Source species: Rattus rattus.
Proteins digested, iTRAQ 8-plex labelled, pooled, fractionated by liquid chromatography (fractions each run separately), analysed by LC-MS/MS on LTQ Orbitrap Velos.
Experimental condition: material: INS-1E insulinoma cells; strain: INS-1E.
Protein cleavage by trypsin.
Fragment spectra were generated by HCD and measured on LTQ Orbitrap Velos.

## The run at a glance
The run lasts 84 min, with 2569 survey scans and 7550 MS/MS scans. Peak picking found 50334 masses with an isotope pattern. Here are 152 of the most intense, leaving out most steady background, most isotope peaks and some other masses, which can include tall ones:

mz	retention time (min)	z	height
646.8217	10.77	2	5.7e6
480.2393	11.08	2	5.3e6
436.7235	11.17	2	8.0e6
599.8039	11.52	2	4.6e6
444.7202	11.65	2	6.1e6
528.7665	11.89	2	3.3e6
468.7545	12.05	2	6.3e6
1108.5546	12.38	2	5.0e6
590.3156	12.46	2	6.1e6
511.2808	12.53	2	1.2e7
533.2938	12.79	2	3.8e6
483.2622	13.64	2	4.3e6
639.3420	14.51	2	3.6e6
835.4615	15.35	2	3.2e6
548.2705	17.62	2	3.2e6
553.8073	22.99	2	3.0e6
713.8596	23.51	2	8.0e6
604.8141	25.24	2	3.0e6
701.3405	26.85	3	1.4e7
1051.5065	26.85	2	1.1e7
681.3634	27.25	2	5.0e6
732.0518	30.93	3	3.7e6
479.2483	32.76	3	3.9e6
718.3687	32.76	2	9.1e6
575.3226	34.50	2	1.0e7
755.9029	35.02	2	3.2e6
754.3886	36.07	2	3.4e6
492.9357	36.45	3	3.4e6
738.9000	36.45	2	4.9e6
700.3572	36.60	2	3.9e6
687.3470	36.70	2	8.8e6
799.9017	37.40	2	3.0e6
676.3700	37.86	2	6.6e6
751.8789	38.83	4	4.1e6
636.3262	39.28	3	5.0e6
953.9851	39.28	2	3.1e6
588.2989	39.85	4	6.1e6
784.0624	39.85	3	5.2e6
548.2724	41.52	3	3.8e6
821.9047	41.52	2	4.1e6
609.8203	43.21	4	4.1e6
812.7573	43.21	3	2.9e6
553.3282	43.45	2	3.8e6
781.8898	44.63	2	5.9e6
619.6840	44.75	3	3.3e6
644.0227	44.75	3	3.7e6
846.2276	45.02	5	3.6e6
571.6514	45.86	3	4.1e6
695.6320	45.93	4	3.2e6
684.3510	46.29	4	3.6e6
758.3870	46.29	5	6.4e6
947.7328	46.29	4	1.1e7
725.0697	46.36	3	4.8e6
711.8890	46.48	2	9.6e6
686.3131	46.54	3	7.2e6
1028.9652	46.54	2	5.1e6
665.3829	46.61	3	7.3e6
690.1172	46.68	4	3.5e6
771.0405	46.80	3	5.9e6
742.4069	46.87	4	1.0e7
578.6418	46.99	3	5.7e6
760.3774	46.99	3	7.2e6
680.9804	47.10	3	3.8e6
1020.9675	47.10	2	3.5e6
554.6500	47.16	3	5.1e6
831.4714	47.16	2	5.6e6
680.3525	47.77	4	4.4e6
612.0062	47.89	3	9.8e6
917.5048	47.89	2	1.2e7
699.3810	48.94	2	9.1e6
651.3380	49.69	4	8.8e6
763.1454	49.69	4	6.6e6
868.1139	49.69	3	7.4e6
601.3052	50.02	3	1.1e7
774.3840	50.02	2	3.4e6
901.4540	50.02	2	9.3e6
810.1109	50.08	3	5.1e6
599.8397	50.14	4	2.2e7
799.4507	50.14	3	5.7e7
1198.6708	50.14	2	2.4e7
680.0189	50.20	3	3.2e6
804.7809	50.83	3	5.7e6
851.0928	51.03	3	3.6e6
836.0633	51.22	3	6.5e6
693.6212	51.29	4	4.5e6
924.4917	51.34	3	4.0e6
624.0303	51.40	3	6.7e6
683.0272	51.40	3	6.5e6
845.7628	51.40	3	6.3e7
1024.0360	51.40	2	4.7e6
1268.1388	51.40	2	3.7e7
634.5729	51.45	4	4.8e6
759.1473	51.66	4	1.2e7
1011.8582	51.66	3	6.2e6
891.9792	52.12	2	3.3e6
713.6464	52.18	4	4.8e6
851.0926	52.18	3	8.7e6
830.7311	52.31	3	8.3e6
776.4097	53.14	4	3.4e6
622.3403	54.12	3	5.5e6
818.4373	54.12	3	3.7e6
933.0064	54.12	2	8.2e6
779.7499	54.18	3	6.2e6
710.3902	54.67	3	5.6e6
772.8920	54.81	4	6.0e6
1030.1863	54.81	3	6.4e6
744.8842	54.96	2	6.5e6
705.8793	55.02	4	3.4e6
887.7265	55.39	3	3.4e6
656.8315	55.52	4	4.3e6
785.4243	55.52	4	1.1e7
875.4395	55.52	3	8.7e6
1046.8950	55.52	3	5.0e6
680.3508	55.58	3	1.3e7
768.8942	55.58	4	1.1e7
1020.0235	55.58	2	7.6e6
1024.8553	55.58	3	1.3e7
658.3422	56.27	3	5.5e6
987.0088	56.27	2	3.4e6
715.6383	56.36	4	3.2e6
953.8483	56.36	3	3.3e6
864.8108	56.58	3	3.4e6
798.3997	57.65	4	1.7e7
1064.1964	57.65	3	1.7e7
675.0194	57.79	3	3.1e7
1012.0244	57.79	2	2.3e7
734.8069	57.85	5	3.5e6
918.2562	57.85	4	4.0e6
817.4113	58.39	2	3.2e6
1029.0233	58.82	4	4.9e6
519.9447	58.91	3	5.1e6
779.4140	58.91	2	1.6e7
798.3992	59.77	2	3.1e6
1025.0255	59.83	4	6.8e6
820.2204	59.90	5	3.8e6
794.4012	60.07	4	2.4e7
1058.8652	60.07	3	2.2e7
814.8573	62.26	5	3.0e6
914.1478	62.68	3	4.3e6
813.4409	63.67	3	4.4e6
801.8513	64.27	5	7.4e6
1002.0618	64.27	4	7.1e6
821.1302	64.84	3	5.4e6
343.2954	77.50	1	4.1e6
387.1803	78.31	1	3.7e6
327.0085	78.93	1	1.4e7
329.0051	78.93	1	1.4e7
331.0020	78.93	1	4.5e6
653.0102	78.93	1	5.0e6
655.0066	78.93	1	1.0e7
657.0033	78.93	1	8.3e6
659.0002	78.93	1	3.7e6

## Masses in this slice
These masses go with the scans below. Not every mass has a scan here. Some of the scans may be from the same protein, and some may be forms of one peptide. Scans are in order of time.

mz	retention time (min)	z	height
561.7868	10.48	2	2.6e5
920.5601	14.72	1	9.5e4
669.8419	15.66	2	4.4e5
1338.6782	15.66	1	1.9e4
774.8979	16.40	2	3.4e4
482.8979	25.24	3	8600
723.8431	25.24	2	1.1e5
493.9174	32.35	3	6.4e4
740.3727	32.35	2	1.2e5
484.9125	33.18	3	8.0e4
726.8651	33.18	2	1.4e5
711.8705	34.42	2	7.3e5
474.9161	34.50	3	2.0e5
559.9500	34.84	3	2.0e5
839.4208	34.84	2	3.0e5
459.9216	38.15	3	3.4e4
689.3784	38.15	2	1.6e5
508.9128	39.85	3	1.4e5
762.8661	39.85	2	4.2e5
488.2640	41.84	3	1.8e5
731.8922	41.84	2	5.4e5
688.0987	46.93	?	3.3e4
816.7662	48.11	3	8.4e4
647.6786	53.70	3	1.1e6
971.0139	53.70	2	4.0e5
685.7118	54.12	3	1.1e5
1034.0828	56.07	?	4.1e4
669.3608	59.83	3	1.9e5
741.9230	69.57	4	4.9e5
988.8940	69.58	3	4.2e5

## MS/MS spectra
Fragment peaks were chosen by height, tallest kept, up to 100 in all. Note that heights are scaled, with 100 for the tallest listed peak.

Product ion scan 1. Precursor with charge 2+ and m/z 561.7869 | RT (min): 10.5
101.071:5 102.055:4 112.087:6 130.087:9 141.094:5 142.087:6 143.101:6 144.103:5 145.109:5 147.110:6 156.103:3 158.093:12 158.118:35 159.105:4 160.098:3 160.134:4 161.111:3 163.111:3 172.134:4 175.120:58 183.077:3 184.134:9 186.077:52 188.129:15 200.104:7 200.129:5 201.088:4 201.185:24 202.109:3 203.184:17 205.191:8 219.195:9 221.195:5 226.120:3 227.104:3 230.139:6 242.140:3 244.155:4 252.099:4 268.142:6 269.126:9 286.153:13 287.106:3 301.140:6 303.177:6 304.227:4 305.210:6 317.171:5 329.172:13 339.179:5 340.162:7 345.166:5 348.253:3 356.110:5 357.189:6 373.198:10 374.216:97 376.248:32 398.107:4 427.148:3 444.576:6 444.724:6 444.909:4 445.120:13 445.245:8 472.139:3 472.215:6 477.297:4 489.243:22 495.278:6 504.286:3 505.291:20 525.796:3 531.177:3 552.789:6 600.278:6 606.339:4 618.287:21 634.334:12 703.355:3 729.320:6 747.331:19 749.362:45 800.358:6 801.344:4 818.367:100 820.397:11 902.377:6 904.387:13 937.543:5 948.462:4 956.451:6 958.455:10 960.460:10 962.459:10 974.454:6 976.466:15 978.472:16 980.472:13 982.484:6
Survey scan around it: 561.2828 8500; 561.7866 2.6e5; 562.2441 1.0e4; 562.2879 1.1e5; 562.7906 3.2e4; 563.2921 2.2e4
Possible peptides:
- [+304.2054]-AEEDAQR (99%)
Protein: Plectin (Plec, P30427, Rattus norvegicus)
Fragment ions:
101.071	immonium Q
102.055	immonium E
112.087	immonium R-NH3
158.093	y1-NH3
175.120	y1
286.153	y2-NH3
303.177	y2
305.210	intact tag
348.253	a1
357.189	y3-NH3
374.216	y3
376.248	b1
472.215	y4-NH3
477.297	a2
489.243	y4
505.291	b2
552.789	precursor-H2O++
600.278	y5-H2O
606.339	a3
618.287	y5
634.334	b3
729.320	y6-H2O
747.331	y6
749.362	b4
820.397	b5
948.462	b6

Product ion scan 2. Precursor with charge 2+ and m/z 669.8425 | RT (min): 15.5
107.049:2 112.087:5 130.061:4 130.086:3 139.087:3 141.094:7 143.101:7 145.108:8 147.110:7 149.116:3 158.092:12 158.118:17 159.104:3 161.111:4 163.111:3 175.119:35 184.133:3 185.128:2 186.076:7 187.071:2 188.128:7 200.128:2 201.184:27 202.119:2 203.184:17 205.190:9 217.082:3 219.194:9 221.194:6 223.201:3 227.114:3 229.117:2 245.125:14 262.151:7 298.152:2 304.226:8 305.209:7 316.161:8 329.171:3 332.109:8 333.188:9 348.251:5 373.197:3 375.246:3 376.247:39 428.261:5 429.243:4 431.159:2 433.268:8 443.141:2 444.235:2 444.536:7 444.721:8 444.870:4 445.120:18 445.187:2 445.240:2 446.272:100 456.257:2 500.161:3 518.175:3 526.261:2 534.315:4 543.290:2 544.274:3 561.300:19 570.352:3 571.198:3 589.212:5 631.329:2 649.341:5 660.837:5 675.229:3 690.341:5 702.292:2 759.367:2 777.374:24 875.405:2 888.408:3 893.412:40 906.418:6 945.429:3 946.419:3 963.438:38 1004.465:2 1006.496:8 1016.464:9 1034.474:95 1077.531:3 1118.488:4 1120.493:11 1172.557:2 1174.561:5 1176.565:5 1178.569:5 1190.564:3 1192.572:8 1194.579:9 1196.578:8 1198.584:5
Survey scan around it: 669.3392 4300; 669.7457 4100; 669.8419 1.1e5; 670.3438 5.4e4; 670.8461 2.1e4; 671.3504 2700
Possible peptides:
- [+304.2054]-AGESEDLASR (99%)
Protein: Golgin subfamily A member 2 (Golga2, Q62839, Rattus norvegicus)
Fragment ions:
112.087	immonium R-NH3
158.092	y1-NH3
175.119	y1
185.128	int(LA)
187.071	int(GE)
217.082	int(ES)
229.117	int(DL)
245.125	y2-NH3
262.151	y2
305.209	intact tag
316.161	y3-NH3
332.109	int(SED)
333.188	y3
348.251	a1
376.247	b1
428.261	y4-H2O
429.243	y4-NH3
433.268	b2
445.187	int(SEDL)
446.272	y4
534.315	a3
543.290	y5-H2O
544.274	y5-NH3
561.300	y5
631.329	b4-H2O
649.341	b4
660.837	precursor-H2O++
690.341	y6
759.367	y7-H2O
777.374	y7
875.405	b6-H2O
888.408	y8-H2O
893.412	b6
906.418	y8
945.429	y9-H2O
946.419	y9-NH3
963.438	y9
1006.496	b7
1077.531	b8

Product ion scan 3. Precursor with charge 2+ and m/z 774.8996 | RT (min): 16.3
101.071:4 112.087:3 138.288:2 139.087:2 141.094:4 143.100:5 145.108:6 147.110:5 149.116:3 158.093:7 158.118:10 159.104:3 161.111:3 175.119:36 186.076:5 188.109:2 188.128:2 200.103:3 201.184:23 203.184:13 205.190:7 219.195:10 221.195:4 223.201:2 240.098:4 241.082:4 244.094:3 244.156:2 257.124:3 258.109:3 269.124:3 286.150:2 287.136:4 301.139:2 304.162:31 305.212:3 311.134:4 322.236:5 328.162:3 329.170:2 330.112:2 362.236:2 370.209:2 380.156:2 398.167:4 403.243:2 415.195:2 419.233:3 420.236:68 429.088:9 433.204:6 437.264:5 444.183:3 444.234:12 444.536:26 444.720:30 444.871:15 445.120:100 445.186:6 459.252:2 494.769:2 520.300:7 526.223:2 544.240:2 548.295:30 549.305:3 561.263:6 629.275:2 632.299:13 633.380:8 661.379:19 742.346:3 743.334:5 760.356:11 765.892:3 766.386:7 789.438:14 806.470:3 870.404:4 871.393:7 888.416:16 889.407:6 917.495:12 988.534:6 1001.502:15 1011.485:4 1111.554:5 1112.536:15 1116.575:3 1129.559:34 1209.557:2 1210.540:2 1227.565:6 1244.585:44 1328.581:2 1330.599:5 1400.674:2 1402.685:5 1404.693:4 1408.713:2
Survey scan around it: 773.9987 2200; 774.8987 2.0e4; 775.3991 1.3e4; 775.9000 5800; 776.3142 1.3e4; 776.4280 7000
Possible peptides:
- [+304.2054]-DQLQQAQEER (99%)
Protein: GRIP1-associated protein 1 (Gripap1, Q9JHZ4, Rattus norvegicus)
Fragment ions:
101.071	immonium Q
112.087	immonium R-NH3
158.093	y1-NH3
175.119	y1
200.103	int(QA)
240.098	int(QE-H2O)
257.124	int(QQ)
258.109	int(QE)
286.150	y2-H2O
287.136	y2-NH3
304.162	y2
305.212	intact tag
328.162	int(QQA)
370.209	int(QLQ)
415.195	y3-H2O
420.236	b1
433.204	y3
520.300	a2
544.240	y4-NH3
548.295	b2
549.305	b2 M+1
561.263	y4
632.299	y5
633.380	a3
661.379	b3
742.346	y6-H2O
743.334	y6-NH3
760.356	y6
765.892	precursor-H2O++
766.386	precursor-NH3++
789.438	b4
870.404	y7-H2O
871.393	y7-NH3
888.416	y7
889.407	y7 M+1
917.495	b5
988.534	b6
1001.502	y8
1111.554	y9-H2O
1112.536	y9-NH3
1129.559	y9

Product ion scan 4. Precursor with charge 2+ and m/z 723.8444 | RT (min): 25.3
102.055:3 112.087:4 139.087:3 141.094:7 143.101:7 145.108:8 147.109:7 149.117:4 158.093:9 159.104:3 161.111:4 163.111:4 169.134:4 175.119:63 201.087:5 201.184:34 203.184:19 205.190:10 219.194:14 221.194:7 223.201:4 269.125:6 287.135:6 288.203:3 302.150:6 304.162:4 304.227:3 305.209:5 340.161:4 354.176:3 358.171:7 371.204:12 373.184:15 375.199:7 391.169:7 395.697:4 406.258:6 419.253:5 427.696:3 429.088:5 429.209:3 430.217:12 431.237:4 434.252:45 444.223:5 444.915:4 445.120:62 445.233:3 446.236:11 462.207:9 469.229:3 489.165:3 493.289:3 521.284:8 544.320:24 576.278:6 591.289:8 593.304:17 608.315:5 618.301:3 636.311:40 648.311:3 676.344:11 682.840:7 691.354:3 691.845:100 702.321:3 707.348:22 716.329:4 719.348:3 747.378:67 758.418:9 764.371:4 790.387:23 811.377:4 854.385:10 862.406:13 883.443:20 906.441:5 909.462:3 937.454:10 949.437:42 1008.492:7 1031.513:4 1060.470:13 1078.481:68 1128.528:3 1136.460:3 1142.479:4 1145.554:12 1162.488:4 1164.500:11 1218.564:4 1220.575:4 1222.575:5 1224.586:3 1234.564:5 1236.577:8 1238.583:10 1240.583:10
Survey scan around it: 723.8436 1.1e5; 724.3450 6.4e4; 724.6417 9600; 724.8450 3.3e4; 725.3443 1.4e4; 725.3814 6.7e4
Possible peptides:
- [+304.2054]-ESDAM[+15.9949]FAAER (99%)
Protein: Hepatocyte growth factor-regulated tyrosine kinase substrate (Hgs, Q9JJ50, Rattus norvegicus)
Fragment ions:
102.055	immonium E
112.087	immonium R-NH3
158.093	y1-NH3
175.119	y1
287.135	y2-NH3
304.162	y2
305.209	intact tag
358.171	y3-NH3
375.199	y3
406.258	a1
429.209	y4-NH3
434.252	b1
446.236	y4
493.289	a2
521.284	b2
576.278	y5-NH3
593.304	y5
608.315	a3
618.301	b3-H2O
636.311	b3
676.344	y6-CH4SO
691.845	precursor-CH4SO++
707.348	b4
747.378	y7-CH4SO
790.387	b5-CH4SO
811.377	y7
854.385	b5
862.406	y8-CH4SO
937.454	b6-CH4SO
949.437	y9-CH4SO
1008.492	b7-CH4SO

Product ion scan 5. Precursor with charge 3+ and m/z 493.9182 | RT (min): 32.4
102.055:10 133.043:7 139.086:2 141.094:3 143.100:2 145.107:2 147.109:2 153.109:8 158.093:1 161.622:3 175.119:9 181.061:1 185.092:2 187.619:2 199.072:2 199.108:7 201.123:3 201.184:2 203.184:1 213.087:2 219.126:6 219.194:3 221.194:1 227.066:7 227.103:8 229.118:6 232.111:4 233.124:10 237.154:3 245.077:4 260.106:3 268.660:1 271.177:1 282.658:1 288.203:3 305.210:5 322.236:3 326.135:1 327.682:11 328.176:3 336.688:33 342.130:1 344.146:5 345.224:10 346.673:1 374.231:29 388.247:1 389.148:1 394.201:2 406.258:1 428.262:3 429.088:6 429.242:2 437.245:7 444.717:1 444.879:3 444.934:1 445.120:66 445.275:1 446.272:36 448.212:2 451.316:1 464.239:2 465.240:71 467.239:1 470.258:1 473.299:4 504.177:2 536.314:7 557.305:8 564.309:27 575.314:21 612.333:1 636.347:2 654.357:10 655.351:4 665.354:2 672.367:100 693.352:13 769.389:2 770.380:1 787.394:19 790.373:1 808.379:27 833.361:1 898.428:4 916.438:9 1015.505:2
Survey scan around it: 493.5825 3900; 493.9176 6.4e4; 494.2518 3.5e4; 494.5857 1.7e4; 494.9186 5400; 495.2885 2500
Possible peptides:
- [+304.2054]-C[+57.0215]VEDPETGLR (99%)
Protein: Plectin (Plec, P30427, Rattus norvegicus)
Fragment ions:
102.055	immonium E
133.043	immonium C(cam)
158.093	y1-NH3
175.119	y1
185.092	int(DP-CO)
199.108	int(PE-CO)
201.123	int(VE-CO)
213.087	int(DP)
227.066	int(ED-H2O)
227.103	int(PE)
229.118	int(VE)
245.077	int(ED)
271.177	y2-NH3
288.203	y2
305.210	intact tag
326.135	int(VED-H2O)
327.682	y6-H2O++
328.176	y6-NH3++
336.688	y6++
342.130	int(EDP)
344.146	int(VED)
345.224	y3
394.201	y7++
428.262	y4-H2O
429.242	y4-NH3
437.245	a1
446.272	y4
465.240	b1
536.314	a2
557.305	y5-H2O
564.309	b2
575.314	y5
654.357	y6-H2O
655.351	y6-H2O M+1
665.354	a3
672.367	y6
693.352	b3
769.389	y7-H2O
770.380	y7-H2O M+1
787.394	y7
790.373	b4-H2O
808.379	b4
898.428	y8-H2O
916.438	y8
1015.505	y9

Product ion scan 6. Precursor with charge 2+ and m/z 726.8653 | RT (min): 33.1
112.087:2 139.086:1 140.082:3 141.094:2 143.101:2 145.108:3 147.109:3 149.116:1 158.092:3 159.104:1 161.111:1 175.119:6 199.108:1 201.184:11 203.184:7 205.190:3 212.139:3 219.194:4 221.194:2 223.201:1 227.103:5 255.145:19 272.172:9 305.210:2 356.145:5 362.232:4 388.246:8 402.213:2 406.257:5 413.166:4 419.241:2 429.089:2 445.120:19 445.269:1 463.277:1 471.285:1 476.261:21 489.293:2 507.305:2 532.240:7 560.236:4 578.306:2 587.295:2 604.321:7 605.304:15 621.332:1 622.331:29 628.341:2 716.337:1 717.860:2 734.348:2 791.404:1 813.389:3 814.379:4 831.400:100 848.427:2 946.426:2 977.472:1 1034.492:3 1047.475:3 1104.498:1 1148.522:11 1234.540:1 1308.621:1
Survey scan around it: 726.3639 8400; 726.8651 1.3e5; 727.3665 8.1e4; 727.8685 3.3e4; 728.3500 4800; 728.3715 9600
Possible peptides:
- [+304.2054]-TTDPEEGFPR (99%)
Protein: Nuclear factor of activated T-cells 1 (Nfatc1, A0ABK0LCC3, Rattus norvegicus)
Fragment ions:
112.087	immonium R-NH3
158.092	y1-NH3
175.119	y1
199.108	int(PE-CO)
227.103	int(PE)
255.145	y2-NH3
272.172	y2
305.210	intact tag
356.145	int(PEE)
402.213	y3-NH3
406.257	b1
413.166	int(PEEG)
419.241	y3
476.261	y4
489.293	b2-H2O
507.305	b2
560.236	int(PEEGF)
587.295	y5-H2O
604.321	b3-H2O
605.304	y5
622.331	b3
716.337	y6-H2O
717.860	precursor-H2O++
734.348	y6
813.389	y7-H2O
814.379	y7-NH3
831.400	y7
848.427	b5
946.426	y8
977.472	b6
1034.492	b7
1047.475	y9

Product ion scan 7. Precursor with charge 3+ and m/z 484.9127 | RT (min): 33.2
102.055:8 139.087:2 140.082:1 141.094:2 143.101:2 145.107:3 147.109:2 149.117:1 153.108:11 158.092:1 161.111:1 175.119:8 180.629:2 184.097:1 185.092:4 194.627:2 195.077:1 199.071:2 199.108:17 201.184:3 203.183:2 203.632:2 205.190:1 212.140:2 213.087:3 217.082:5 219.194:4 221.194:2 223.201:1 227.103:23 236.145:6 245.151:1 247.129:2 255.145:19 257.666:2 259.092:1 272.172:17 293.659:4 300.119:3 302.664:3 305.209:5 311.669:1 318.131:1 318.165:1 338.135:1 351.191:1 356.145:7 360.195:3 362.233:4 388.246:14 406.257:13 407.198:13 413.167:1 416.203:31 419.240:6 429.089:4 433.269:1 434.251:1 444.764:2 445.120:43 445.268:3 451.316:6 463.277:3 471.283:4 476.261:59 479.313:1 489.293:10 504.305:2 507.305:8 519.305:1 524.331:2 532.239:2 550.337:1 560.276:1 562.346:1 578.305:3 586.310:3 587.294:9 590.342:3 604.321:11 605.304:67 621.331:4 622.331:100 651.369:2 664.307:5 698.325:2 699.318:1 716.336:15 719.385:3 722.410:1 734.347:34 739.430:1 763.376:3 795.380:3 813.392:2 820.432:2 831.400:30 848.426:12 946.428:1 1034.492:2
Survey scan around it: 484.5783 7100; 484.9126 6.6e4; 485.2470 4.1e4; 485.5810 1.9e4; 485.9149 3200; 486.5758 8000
The same neutral mass as scan 6, in a different charge state and at about the same time. The peaks in common include scan 6's y1, y2, y3, y4, y5, y6, y7 and y8.
Possible peptides:
- [+304.2054]-TTDPEEGFPR (99%)
Protein: Nuclear factor of activated T-cells 1 (Nfatc1, A0ABK0LCC3, Rattus norvegicus)
Fragment ions:
102.055	immonium E
158.092	y1-NH3
175.119	y1
185.092	int(DP-CO)
199.071	int(TD-H2O)
199.108	int(PE-CO)
213.087	int(DP)
217.082	int(TD)
227.103	int(PE)
255.145	y2-NH3
259.092	int(EE)
272.172	y2
305.209	intact tag
338.135	int(PEE-H2O)
356.145	int(PEE)
406.257	b1
407.198	y7-H2O++
413.167	int(PEEG)
416.203	y7++
419.240	y3
476.261	y4
479.313	a2
489.293	b2-H2O
507.305	b2
587.294	y5-H2O
604.321	b3-H2O
605.304	y5
622.331	b3
716.336	y6-H2O
719.385	b4
734.347	y6
813.392	y7-H2O
820.432	a5
831.400	y7
848.426	b5
946.428	y8
1034.492	b7

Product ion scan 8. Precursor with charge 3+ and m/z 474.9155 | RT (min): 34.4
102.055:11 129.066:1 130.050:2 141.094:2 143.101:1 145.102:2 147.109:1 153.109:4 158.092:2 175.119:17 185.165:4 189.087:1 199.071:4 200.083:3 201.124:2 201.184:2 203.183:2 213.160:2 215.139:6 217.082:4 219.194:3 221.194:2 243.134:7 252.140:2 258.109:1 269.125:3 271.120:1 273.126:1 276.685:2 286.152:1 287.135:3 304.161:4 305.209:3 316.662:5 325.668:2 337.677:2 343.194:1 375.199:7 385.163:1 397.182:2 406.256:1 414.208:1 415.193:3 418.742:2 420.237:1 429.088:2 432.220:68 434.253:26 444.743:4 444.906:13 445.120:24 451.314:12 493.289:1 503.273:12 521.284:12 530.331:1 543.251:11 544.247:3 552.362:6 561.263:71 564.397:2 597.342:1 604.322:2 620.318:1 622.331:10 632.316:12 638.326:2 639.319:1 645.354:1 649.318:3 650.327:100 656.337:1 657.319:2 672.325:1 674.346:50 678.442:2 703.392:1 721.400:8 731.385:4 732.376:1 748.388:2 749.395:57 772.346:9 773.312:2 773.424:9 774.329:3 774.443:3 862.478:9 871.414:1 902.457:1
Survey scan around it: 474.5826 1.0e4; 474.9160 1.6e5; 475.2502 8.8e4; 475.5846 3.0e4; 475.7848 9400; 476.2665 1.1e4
Possible peptides:
- [+304.2054]-ESEVLEGAER (99%)
Protein: Golgin B1 (Golgb1, G3V6A8, Rattus norvegicus)
Fragment ions:
102.055	immonium E
129.066	int(GA)
158.092	y1-NH3
175.119	y1
185.165	int(VL-CO)
189.087	int(SE-CO)
199.071	int(SE-H2O)
213.160	int(VL)
215.139	int(LE-CO)
217.082	int(SE)
243.134	int(LE)
258.109	int(EGA)
286.152	y2-H2O
287.135	y2-NH3
304.161	y2
305.209	intact tag
337.677	y6++
375.199	y3
406.256	a1
414.208	y4-H2O
415.193	y4-NH3
432.220	y4
434.253	b1
493.289	a2
503.273	b2-H2O
521.284	b2
543.251	y5-H2O
544.247	y5-H2O M+1
561.263	y5
622.331	a3
632.316	b3-H2O
650.327	b3
656.337	y6-H2O
657.319	y6-NH3
674.346	y6
721.400	a4
731.385	b4-H2O
732.376	b4-H2O M+1
749.395	b4
773.424	y7
862.478	b5
902.457	y8

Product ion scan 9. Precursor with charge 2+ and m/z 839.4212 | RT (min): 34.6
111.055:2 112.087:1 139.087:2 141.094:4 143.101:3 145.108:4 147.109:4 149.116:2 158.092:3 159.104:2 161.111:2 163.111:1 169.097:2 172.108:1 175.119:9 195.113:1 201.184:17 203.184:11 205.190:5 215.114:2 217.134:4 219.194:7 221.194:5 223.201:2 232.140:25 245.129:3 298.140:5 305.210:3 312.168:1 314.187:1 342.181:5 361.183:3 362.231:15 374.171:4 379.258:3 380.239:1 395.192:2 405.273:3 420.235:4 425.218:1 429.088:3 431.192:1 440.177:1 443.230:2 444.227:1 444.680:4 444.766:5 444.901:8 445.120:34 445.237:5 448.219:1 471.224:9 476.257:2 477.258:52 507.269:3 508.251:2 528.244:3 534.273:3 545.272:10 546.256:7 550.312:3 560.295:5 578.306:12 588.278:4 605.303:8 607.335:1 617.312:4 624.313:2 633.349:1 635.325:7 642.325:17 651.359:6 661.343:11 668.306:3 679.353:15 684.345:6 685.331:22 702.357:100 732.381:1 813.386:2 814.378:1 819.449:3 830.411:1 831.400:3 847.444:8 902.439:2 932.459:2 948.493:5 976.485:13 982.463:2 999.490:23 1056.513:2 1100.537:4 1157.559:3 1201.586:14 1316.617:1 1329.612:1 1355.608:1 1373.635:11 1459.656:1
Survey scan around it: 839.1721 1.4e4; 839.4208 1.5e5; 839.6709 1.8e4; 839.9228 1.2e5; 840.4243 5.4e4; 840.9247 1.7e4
Possible peptides:
- [+304.2054]-GDTTPAEPPFEGR (99%)
Protein: Basal cell adhesion molecule (Bcam, Q9ESS6, Rattus norvegicus)
Fragment ions:
112.087	immonium R-NH3
158.092	y1-NH3
169.097	int(PA)
175.119	y1
195.113	int(PP)
215.114	y2-NH3
217.134	int(PF-CO)
232.140	y2
245.129	int(PF)
298.140	int(PAE)
305.210	intact tag
342.181	int(PPF)
361.183	y3
362.231	b1
374.171	int(PFE)
395.192	int(PAEP)
431.192	int(PFEG)
471.224	int(EPPF)
477.258	b2
508.251	y4
528.244	int(PPFEG)
550.312	a3
560.295	b3-H2O
578.306	b3
588.278	y5-NH3
605.303	y5
651.359	a4
661.343	b4-H2O
679.353	b4
684.345	y6-H2O
685.331	y6-NH3
702.357	y6
813.386	y7-H2O
814.378	y7-NH3
819.449	a6
830.411	precursor-H2O++
831.400	y7
847.444	b6
902.439	y8
948.493	a7
976.485	b7
982.463	y9-NH3
999.490	y9
1100.537	y10
1201.586	y11
1316.617	y12

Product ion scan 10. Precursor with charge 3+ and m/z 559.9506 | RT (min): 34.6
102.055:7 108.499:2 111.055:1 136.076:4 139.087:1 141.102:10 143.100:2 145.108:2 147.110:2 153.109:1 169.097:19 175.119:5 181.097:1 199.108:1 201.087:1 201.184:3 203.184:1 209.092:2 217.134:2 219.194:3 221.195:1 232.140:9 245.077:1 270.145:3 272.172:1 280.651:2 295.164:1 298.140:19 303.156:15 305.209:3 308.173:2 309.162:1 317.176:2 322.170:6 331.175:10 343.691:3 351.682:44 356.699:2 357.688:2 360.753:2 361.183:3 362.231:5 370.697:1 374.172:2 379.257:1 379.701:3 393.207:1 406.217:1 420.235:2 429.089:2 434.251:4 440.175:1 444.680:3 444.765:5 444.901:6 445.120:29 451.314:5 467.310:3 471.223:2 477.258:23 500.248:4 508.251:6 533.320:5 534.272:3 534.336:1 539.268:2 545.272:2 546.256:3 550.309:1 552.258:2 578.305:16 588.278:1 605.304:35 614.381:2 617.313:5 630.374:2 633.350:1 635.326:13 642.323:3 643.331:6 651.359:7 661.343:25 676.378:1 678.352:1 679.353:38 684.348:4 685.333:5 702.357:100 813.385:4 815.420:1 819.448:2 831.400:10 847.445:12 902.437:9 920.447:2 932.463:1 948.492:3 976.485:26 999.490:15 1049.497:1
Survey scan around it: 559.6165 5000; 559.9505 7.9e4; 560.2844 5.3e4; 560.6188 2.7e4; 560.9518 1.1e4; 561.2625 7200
Same neutral mass as scan 9, in a different charge state and at about the same time. The peaks in common include scan 9's y2, y3, y4, y5, y6, y7, y8 and y9.
Possible peptides:
- [+304.2054]-GDTTPAEPPFEGR (99%)
Protein: Basal cell adhesion molecule (Bcam, Q9ESS6, Rattus norvegicus)
Fragment ions:
102.055	immonium E
141.102	int(PA-CO)
169.097	int(PA)
175.119	y1
181.097	y3++
199.108	int(TP)
201.087	int(AE)
232.140	y2
270.145	int(TPA)
298.140	int(PAE)
303.156	y5++
305.209	intact tag
351.682	y6++
361.183	y3
362.231	b1
374.172	int(PFE)
471.223	int(EPPF)
477.258	b2
500.248	y9++
508.251	y4
550.309	a3
578.305	b3
588.278	y5-NH3
605.304	y5
651.359	a4
661.343	b4-H2O
679.353	b4
684.348	y6-H2O
685.333	y6-NH3
702.357	y6
813.385	y7-H2O
819.448	a6
831.400	y7
847.445	b6
902.437	y8
948.492	a7
976.485	b7
999.490	y9

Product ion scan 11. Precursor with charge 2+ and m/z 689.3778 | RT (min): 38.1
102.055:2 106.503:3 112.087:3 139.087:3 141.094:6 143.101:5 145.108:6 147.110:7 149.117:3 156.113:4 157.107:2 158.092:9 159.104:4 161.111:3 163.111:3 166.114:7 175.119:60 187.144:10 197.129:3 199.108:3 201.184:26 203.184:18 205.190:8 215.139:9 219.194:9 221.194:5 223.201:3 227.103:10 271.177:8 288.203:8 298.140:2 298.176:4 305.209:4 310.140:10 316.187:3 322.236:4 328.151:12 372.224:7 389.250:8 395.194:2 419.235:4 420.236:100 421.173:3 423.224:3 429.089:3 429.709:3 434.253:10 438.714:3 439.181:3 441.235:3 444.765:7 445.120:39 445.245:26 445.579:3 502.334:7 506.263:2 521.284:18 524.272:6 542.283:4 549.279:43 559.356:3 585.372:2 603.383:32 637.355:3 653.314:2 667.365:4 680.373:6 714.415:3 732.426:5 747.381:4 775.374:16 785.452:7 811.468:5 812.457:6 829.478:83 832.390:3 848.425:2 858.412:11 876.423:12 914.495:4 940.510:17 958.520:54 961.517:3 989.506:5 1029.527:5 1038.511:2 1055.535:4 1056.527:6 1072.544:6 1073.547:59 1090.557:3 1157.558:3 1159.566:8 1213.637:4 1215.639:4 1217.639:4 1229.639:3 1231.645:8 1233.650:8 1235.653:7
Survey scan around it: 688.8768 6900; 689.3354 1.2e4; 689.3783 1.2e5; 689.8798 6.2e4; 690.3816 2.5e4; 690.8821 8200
Possible peptides:
- [+304.2054]-DEPETLTLR (99%)
Protein: Snf2-related CREBBP activator protein (Srcap, A0A8I5ZYJ1, Rattus norvegicus)
Fragment ions:
102.055	immonium E
112.087	immonium R-NH3
157.107	y1-H2O
158.092	y1-NH3
175.119	y1
187.144	int(TL-CO)
197.129	int(TL-H2O)
199.108	int(EP-CO)
215.139	int(TL)
227.103	int(EP)
271.177	y2-NH3
288.203	y2
298.176	int(TLT-H2O)
305.209	intact tag
310.140	int(PET-H2O)
316.187	int(TLT)
328.151	int(PET)
372.224	y3-NH3
389.250	y3
420.236	b1
441.235	int(PETL)
502.334	y4
521.284	a2
542.283	int(PETLT)
549.279	b2
585.372	y5-H2O
603.383	y5
680.373	precursor-H2O++
714.415	y6-H2O
732.426	y6
747.381	a4
775.374	b4
811.468	y7-H2O
812.457	y7-NH3
829.478	y7
848.425	a5
858.412	b5-H2O
876.423	b5
940.510	y8-H2O
958.520	y8
961.517	a6
989.506	b6
1072.544	b7-H2O
1090.557	b7

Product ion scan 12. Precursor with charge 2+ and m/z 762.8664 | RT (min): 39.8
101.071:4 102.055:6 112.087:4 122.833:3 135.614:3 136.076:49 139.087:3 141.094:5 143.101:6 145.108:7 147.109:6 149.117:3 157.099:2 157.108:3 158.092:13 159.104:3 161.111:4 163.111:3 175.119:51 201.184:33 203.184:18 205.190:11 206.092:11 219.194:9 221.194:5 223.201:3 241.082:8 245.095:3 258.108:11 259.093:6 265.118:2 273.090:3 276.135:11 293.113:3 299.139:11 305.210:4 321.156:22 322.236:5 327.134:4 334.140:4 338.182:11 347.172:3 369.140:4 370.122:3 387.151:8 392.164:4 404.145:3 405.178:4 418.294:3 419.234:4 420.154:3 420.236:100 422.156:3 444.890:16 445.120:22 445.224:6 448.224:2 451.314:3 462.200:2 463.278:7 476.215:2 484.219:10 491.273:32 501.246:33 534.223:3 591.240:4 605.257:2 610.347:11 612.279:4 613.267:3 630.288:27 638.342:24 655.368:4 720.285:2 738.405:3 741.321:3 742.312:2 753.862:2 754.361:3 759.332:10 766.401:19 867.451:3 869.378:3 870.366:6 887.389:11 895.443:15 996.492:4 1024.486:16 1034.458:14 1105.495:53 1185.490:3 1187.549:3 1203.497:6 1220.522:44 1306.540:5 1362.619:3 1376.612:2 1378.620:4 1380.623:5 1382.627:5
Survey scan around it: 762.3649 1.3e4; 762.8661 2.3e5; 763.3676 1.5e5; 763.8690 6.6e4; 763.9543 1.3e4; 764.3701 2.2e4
Possible peptides:
- [+304.2054]-DAFQEEYYR (99%)
Protein: 1-acyl-sn-glycerol-3-phosphate acyltransferase delta (Agpat4, Q924S1, Rattus norvegicus)
Fragment ions:
101.071	immonium Q
102.055	immonium E
112.087	immonium R-NH3
136.076	immonium Y
157.108	y1-H2O
158.092	y1-NH3
175.119	y1
241.082	int(EE-H2O)
258.108	int(QE)
259.093	int(EE)
265.118	int(EY-CO)
276.135	int(FQ)
293.113	int(EY)
299.139	int(YY-CO)
305.210	intact tag
321.156	y2-NH3
327.134	int(YY)
338.182	y2
347.172	int(AFQ)
369.140	int(QEE-H2O)
387.151	int(QEE)
404.145	int(EEY-H2O)
405.178	int(FQE)
420.236	b1
422.156	int(EEY)
463.278	a2
476.215	int(AFQE)
484.219	y3-NH3
491.273	b2
501.246	y3
534.223	int(FQEE)
610.347	a3
612.279	y4-H2O
613.267	y4-NH3
630.288	y4
638.342	b3
738.405	a4
741.321	y5-H2O
742.312	y5-NH3
753.862	precursor-H2O++
754.361	precursor-NH3++
759.332	y5
766.401	b4
867.451	a5
869.378	y6-H2O
870.366	y6-NH3
887.389	y6
895.443	b5
996.492	a6
1024.486	b6
1034.458	y7
1105.495	y8
1187.549	b7

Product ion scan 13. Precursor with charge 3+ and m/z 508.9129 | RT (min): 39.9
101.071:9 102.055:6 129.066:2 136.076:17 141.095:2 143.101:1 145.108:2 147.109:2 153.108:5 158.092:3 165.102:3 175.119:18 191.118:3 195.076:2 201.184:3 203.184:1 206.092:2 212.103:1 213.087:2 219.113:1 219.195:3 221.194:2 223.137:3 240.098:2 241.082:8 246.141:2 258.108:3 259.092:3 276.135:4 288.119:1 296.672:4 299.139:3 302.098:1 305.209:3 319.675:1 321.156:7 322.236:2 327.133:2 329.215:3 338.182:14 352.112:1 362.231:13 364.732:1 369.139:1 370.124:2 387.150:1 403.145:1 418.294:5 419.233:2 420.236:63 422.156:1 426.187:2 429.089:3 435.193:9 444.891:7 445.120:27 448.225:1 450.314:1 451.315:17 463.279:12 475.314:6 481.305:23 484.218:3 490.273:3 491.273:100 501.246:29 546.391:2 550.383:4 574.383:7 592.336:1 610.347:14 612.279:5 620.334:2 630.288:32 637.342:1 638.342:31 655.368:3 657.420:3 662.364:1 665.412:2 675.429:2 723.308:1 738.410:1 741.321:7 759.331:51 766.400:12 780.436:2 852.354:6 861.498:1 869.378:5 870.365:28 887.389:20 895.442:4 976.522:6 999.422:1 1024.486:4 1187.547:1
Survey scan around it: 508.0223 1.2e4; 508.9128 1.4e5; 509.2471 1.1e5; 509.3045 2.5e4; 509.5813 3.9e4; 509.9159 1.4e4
The same neutral mass as scan 12, at another charge and at about the same time. Shared peaks include that scan's b6, b7, y1, y2, y3, y4, y5 and y6.
Possible peptides:
- [+304.2054]-DAFQEEYYR (99%)
Protein: 1-acyl-sn-glycerol-3-phosphate acyltransferase delta (Agpat4, Q924S1, Rattus norvegicus)
Fragment ions:
101.071	immonium Q
102.055	immonium E
136.076	immonium Y
158.092	y1-NH3
175.119	y1
191.118	int(AF-CO)
219.113	int(AF)
240.098	int(QE-H2O)
241.082	int(EE-H2O)
258.108	int(QE)
259.092	int(EE)
276.135	int(FQ)
299.139	int(YY-CO)
305.209	intact tag
321.156	y2-NH3
327.133	int(YY)
338.182	y2
369.139	int(QEE-H2O)
387.150	int(QEE)
420.236	b1
422.156	int(EEY)
435.193	y6-H2O++
463.279	a2
484.218	y3-NH3
491.273	b2
501.246	y3
610.347	a3
612.279	y4-H2O
620.334	b3-H2O
630.288	y4
638.342	b3
738.410	a4
741.321	y5-H2O
759.331	y5
766.400	b4
869.378	y6-H2O
870.365	y6-NH3
887.389	y6
895.442	b5
1024.486	b6
1187.547	b7

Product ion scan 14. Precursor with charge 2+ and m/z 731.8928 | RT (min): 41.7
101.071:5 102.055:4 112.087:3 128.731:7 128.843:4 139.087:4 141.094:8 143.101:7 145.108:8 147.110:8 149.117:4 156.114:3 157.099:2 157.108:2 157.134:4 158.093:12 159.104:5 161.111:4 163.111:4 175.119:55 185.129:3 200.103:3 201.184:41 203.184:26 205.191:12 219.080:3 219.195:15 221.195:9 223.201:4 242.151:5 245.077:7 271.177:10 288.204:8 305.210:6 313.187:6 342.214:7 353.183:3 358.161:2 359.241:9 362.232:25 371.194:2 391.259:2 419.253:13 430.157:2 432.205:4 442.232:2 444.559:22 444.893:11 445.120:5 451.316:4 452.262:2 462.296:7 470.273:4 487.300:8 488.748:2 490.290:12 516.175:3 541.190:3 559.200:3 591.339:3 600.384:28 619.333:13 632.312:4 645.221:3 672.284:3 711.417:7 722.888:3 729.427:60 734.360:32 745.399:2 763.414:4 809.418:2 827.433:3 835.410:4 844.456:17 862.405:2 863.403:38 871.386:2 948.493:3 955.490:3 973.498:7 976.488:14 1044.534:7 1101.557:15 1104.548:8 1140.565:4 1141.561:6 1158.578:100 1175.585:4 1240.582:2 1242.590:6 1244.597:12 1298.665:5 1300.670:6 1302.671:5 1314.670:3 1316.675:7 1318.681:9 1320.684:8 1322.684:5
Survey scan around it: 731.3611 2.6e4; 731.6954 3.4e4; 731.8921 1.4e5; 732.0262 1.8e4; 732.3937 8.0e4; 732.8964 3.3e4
Possible peptides:
- [+304.2054]-GGAEDELQALR (99%)
Protein: Plectin (Plec, P30427, Rattus norvegicus)
Fragment ions:
101.071	immonium Q
102.055	immonium E
112.087	immonium R-NH3
157.108	y1-H2O
157.134	int(AL-CO)
158.093	y1-NH3
175.119	y1
185.129	int(AL)
200.103	int(QA)
242.151	int(LQ)
245.077	int(ED)
271.177	y2-NH3
288.204	y2
305.210	intact tag
313.187	int(LQA)
342.214	y3-NH3
353.183	int(ELQ-H2O)
358.161	int(DEL)
359.241	y3
362.232	b1
371.194	int(ELQ)
391.259	a2
419.253	b2
442.232	int(ELQA)
462.296	a3
470.273	y4-NH3
487.300	y4
490.290	b3
591.339	a4
600.384	y5
619.333	b4
711.417	y6-H2O
722.888	precursor-H2O++
729.427	y6
734.360	b5
827.433	y7-NH3
835.410	a6
844.456	y7
863.403	b6
948.493	a7
955.490	y8-H2O
973.498	y8
976.488	b7
1044.534	y9
1101.557	y10
1104.548	b8
1175.585	b9

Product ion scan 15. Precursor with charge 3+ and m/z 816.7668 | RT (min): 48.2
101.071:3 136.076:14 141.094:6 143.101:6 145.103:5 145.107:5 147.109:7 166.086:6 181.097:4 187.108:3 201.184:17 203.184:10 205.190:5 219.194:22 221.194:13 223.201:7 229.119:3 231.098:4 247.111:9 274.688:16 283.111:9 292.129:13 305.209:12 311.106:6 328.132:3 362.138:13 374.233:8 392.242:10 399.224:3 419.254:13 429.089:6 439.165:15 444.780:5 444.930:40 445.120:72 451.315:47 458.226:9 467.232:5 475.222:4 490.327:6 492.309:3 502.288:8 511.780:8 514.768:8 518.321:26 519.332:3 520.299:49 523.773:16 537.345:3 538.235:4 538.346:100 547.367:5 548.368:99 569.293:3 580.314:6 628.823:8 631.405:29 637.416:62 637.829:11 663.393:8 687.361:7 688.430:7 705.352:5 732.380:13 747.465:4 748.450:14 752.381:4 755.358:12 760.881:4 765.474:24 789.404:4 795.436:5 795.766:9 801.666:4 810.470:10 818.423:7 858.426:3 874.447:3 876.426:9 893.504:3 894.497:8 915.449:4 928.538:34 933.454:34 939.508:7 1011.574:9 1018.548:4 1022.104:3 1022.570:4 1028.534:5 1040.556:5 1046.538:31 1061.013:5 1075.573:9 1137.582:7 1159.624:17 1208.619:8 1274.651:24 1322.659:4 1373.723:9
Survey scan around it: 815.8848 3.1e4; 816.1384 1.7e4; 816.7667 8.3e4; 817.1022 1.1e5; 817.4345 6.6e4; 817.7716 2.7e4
Possible peptides:
- [+304.2054]-SQPDGSGLLDVM[+15.9949]YQVSK[+304.2054] (99%)
Protein: Ligand dependent nuclear receptor corepressor-like (Lcorl, A0A8I6GLM1, Rattus norvegicus)
Fragment ions:
101.071	immonium Q
136.076	immonium Y
187.108	int(VS)
229.119	int(LD)
247.111	int(VM[+15.9949])
283.111	int(M[+15.9949]Y-CO)
292.129	int(YQ)
305.209	intact tag
311.106	int(M[+15.9949]Y)
362.138	int(DVM[+15.9949])
374.233	y4-H2O++
392.242	b1
399.224	int(GLLD)
439.165	int(M[+15.9949]YQ)
451.315	y1
475.222	int(LDVM[+15.9949])
492.309	a2
502.288	b2-H2O
520.299	b2
538.235	int(VM[+15.9949]YQ)
538.346	y2
637.416	y3
732.380	b4
747.465	y4-H2O
748.450	y4-NH3
765.474	y4
789.404	b5
795.436	precursor-CH4SO+++
795.766	precursor-CH4SO+++ M+1
858.426	b6-H2O
876.426	b6
915.449	b7-H2O
928.538	y5
933.454	b7
1011.574	y6-CH4SO
1018.548	a8
1028.534	b8-H2O
1046.538	b8
1075.573	y6
1159.624	b9
1274.651	b10
1373.723	b11

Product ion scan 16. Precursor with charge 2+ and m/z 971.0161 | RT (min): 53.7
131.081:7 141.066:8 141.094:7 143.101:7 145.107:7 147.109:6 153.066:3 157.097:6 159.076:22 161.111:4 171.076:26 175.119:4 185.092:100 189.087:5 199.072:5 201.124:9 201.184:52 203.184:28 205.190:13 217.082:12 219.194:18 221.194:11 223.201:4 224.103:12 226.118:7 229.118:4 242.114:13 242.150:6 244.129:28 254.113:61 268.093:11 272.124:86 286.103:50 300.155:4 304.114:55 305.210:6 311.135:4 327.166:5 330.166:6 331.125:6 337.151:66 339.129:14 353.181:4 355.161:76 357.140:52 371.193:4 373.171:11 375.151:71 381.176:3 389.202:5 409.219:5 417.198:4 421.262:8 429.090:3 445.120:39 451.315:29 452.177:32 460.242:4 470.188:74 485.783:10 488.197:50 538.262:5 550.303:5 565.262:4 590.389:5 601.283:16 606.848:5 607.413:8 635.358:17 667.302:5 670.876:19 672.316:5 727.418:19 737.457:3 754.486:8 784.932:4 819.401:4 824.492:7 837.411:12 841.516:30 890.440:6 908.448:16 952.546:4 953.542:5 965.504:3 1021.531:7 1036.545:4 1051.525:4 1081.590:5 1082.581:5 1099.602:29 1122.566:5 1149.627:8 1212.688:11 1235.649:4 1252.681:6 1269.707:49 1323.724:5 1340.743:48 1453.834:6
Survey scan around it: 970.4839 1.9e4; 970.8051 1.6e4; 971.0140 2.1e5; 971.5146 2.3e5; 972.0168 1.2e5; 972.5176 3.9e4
Possible peptides:
- [+42.0106]-AASTDIAGLEESFRK[+304.2054] (99%)
Protein: Tubulin polymerization-promoting protein family member 3 (Tppp3, Q5PPN5, Rattus norvegicus)
Fragment ions:
131.081	int(AS-CO)
141.066	int(AS-H2O)
157.097	a2
159.076	int(AS)
171.076	int(ST-H2O)
185.092	b2
189.087	int(ST)
199.072	int(TD-H2O)
201.124	int(DI-CO)
217.082	int(TD)
229.118	int(DI)
242.150	int(IAG)
244.129	a3
254.113	b3-H2O
272.124	b3
286.103	int(STD-H2O)
300.155	int(DIA)
304.114	int(STD)
305.210	intact tag
330.166	int(TDI)
355.161	b4-H2O
371.193	int(AGLE)
373.171	b4
375.151	int(ASTD)
417.198	int(STDI)
451.315	y1
470.188	b5-H2O
488.197	b5
590.389	y2-NH3
601.283	b6
606.848	y7++
607.413	y2
635.358	y8++
670.876	y9++
672.316	b7
727.418	y10++
737.457	y3-NH3
754.486	y3
784.932	y11++
824.492	y4-NH3
841.516	y4
952.546	y5-H2O
953.542	y5-NH3
1081.590	y6-H2O
1082.581	y6-NH3
1099.602	y6
1212.688	y7
1252.681	y8-NH3
1269.707	y8
1323.724	y9-NH3
1340.743	y9
1453.834	y10

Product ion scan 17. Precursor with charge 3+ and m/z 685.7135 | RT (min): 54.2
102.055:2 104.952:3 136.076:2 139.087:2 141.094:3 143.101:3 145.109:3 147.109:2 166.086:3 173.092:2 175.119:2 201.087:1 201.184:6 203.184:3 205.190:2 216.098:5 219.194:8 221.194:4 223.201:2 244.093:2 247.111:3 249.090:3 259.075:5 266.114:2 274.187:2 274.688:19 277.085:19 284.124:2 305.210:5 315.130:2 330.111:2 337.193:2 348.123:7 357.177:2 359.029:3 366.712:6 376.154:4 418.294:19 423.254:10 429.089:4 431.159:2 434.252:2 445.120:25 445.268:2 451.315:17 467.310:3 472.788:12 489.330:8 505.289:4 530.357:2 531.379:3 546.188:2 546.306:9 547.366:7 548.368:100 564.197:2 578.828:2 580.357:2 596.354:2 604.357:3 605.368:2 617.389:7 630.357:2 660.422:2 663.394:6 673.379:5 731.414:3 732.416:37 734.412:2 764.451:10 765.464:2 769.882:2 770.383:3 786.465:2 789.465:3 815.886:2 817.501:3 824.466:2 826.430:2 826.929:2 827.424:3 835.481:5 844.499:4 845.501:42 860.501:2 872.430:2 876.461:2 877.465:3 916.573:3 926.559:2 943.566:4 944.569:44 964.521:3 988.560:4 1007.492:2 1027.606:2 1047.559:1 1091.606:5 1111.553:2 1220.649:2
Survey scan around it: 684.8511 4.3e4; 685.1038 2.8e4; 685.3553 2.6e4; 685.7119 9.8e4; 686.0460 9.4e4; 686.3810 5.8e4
Possible peptides:
- [+304.2054]-LAQDLVM[+15.9949]EATDPK[+304.2054] (99%)
Protein: Dystonin (Dst, A0A8I5ZQD4, Rattus norvegicus)
Fragment ions:
102.055	immonium E
173.092	int(AT)
201.087	int(EA)
216.098	int(QD-CO)
244.093	int(QD)
247.111	int(VM[+15.9949])
249.090	int(M[+15.9949]E-CO)
259.075	int(M[+15.9949]E-H2O)
274.688	y2++
277.085	int(M[+15.9949]E)
305.210	intact tag
315.130	int(AQD)
330.111	int(M[+15.9949]EA-H2O)
348.123	int(M[+15.9949]EA)
357.177	int(QDL)
376.154	int(VM[+15.9949]E)
418.294	b1
451.315	y1
489.330	b2
530.357	y2-H2O
548.368	y2
617.389	b3
663.394	y3
732.416	b4
764.451	y4
765.464	y4 M+1
817.501	a5
835.481	y5
845.501	b5
916.573	a6
926.559	b6-H2O
944.569	b6
964.521	y6
1027.606	b7-CH4SO
1047.559	y7-CH4SO
1091.606	b7
1111.553	y7
1220.649	b8

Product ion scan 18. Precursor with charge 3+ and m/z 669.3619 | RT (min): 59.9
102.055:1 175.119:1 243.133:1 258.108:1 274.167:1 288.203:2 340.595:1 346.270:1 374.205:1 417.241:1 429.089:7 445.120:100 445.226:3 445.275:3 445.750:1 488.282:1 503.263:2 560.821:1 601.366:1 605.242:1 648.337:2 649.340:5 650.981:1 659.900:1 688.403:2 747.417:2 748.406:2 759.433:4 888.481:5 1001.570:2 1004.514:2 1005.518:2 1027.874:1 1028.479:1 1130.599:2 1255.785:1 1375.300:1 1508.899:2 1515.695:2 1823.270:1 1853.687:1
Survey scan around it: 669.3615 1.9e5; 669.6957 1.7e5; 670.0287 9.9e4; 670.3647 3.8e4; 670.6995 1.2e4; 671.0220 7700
Possible peptides:
- [+304.2054]-ESQVQELEASLAELR (99%)
Protein: Golgin subfamily A member 2 (Golga2, Q62839, Rattus norvegicus)
Fragment ions:
102.055	immonium E
175.119	y1
288.203	y2
417.241	y3
488.282	y4
503.263	b2-H2O
601.366	y5
649.340	b3
688.403	y6
748.406	b4
759.433	y7
888.481	y8
1001.570	y9
1005.518	b6
1130.599	y10

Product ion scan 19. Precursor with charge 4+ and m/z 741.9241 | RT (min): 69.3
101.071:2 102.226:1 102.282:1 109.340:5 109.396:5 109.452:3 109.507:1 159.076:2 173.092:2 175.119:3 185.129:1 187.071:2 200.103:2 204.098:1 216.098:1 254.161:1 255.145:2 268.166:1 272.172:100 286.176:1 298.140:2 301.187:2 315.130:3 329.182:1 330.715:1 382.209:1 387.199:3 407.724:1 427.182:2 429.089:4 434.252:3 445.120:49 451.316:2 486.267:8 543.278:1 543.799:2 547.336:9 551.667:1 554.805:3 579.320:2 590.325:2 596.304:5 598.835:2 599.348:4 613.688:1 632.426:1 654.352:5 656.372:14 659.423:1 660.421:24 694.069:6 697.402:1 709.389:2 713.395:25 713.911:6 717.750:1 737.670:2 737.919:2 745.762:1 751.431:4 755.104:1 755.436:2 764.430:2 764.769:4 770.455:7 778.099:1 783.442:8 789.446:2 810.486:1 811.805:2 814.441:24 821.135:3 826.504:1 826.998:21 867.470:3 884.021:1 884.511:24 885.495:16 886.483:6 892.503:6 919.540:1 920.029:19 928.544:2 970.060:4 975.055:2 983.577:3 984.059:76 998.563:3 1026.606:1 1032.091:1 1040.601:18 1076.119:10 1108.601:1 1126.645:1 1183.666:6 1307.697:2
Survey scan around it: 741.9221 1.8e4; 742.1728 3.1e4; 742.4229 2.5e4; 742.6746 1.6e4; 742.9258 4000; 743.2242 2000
Possible peptides:
- [+304.2054]-ELIPAEEALRLLDAQLATGGIVDPR (99%)
Protein: Plectin (Plec, P30427, Rattus norvegicus)
Fragment ions:
101.071	immonium Q
159.076	int(TG)
173.092	int(AT)
175.119	y1
185.129	int(AL)
187.071	int(DA)
200.103	int(AQ)
216.098	int(TGG)
254.161	y2-H2O
255.145	y2-NH3
268.166	int(LAT-H2O)
272.172	y2
286.176	int(LAT)
298.140	int(PAE)
315.130	int(DAQ)
329.182	int(TGGI)
387.199	y3
407.724	y8++
427.182	int(PAEE)
434.252	b1
486.267	y4
547.336	b2
554.805	y11-H2O++
590.325	y12-H2O++
599.348	y5
632.426	a3
656.372	y6
660.421	b3
713.395	y7
713.911	b10++
737.670	precursor-NH3++++
737.919	precursor-NH3++++ M+1
770.455	b11++
814.441	y8
826.998	b12++
867.470	y9-H2O
884.511	b13++
920.029	b14++
975.055	b15-H2O++
984.059	b15++
998.563	y10
1032.091	b16-NH3++
1040.601	b16++
1076.119	b17++
1108.601	y11-H2O
1183.666	b20++

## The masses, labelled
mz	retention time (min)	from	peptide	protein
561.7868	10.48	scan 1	[+304.2054]-AEEDAQR	Plec
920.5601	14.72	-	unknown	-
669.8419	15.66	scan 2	[+304.2054]-AGESEDLASR	Golga2
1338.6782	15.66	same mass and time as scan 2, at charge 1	[+304.2054]-AGESEDLASR	Golga2
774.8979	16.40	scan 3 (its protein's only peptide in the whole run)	[+304.2054]-DQLQQAQEER	Gripap1 (rests on one peptide)
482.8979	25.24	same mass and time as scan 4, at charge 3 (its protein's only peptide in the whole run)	[+304.2054]-ESDAM[+15.9949]FAAER	Hgs (rests on one peptide)
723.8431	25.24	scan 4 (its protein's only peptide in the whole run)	[+304.2054]-ESDAM[+15.9949]FAAER	Hgs (rests on one peptide)
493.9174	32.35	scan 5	[+304.2054]-C[+57.0215]VEDPETGLR	Plec
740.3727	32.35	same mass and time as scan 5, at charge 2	[+304.2054]-C[+57.0215]VEDPETGLR	Plec
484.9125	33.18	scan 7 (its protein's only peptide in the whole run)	[+304.2054]-TTDPEEGFPR	Nfatc1 (rests on one peptide)
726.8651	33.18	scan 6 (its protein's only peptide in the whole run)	[+304.2054]-TTDPEEGFPR	Nfatc1 (rests on one peptide)
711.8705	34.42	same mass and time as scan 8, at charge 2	[+304.2054]-ESEVLEGAER	Golgb1
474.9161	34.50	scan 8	[+304.2054]-ESEVLEGAER	Golgb1
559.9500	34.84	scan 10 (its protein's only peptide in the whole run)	[+304.2054]-GDTTPAEPPFEGR	Bcam (rests on one peptide)
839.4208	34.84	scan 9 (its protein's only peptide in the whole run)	[+304.2054]-GDTTPAEPPFEGR	Bcam (rests on one peptide)
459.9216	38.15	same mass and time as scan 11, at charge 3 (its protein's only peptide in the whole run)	[+304.2054]-DEPETLTLR	Srcap (rests on one peptide)
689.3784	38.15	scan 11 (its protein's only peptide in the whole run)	[+304.2054]-DEPETLTLR	Srcap (rests on one peptide)
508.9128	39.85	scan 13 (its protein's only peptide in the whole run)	[+304.2054]-DAFQEEYYR	Agpat4 (rests on one peptide)
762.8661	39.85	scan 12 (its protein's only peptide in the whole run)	[+304.2054]-DAFQEEYYR	Agpat4 (rests on one peptide)
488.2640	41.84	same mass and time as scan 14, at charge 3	[+304.2054]-GGAEDELQALR	Plec
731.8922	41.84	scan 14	[+304.2054]-GGAEDELQALR	Plec
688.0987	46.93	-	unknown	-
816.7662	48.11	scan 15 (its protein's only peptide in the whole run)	[+304.2054]-SQPDGSGLLDVM[+15.9949]YQVSK[+304.2054]	Lcorl (rests on one peptide)
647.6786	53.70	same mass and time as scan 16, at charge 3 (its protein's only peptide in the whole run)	[+42.0106]-AASTDIAGLEESFRK[+304.2054]	Tppp3 (rests on one peptide)
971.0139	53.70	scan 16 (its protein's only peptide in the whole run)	[+42.0106]-AASTDIAGLEESFRK[+304.2054]	Tppp3 (rests on one peptide)
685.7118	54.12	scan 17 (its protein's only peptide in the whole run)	[+304.2054]-LAQDLVM[+15.9949]EATDPK[+304.2054]	Dst (rests on one peptide)
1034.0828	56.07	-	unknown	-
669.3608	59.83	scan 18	[+304.2054]-ESQVQELEASLAELR	Golga2
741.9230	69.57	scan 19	[+304.2054]-ELIPAEEALRLLDAQLATGGIVDPR	Plec
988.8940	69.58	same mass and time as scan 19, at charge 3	[+304.2054]-ELIPAEEALRLLDAQLATGGIVDPR	Plec

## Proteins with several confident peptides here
- Scans 1, 5, 14 and 19: 4 peptides of Plectin (Plec, P30427, Rattus norvegicus). These scans cover residues 1609-1619, 2539-2545, 3011-3020 and 3929-3953 of its 4687 residues.
- Scans 2 and 18: 2 peptides of Golgin subfamily A member 2 (Golga2, Q62839, Rattus norvegicus). These scans cover residues 248-257 and 429-443 of its 998 residues.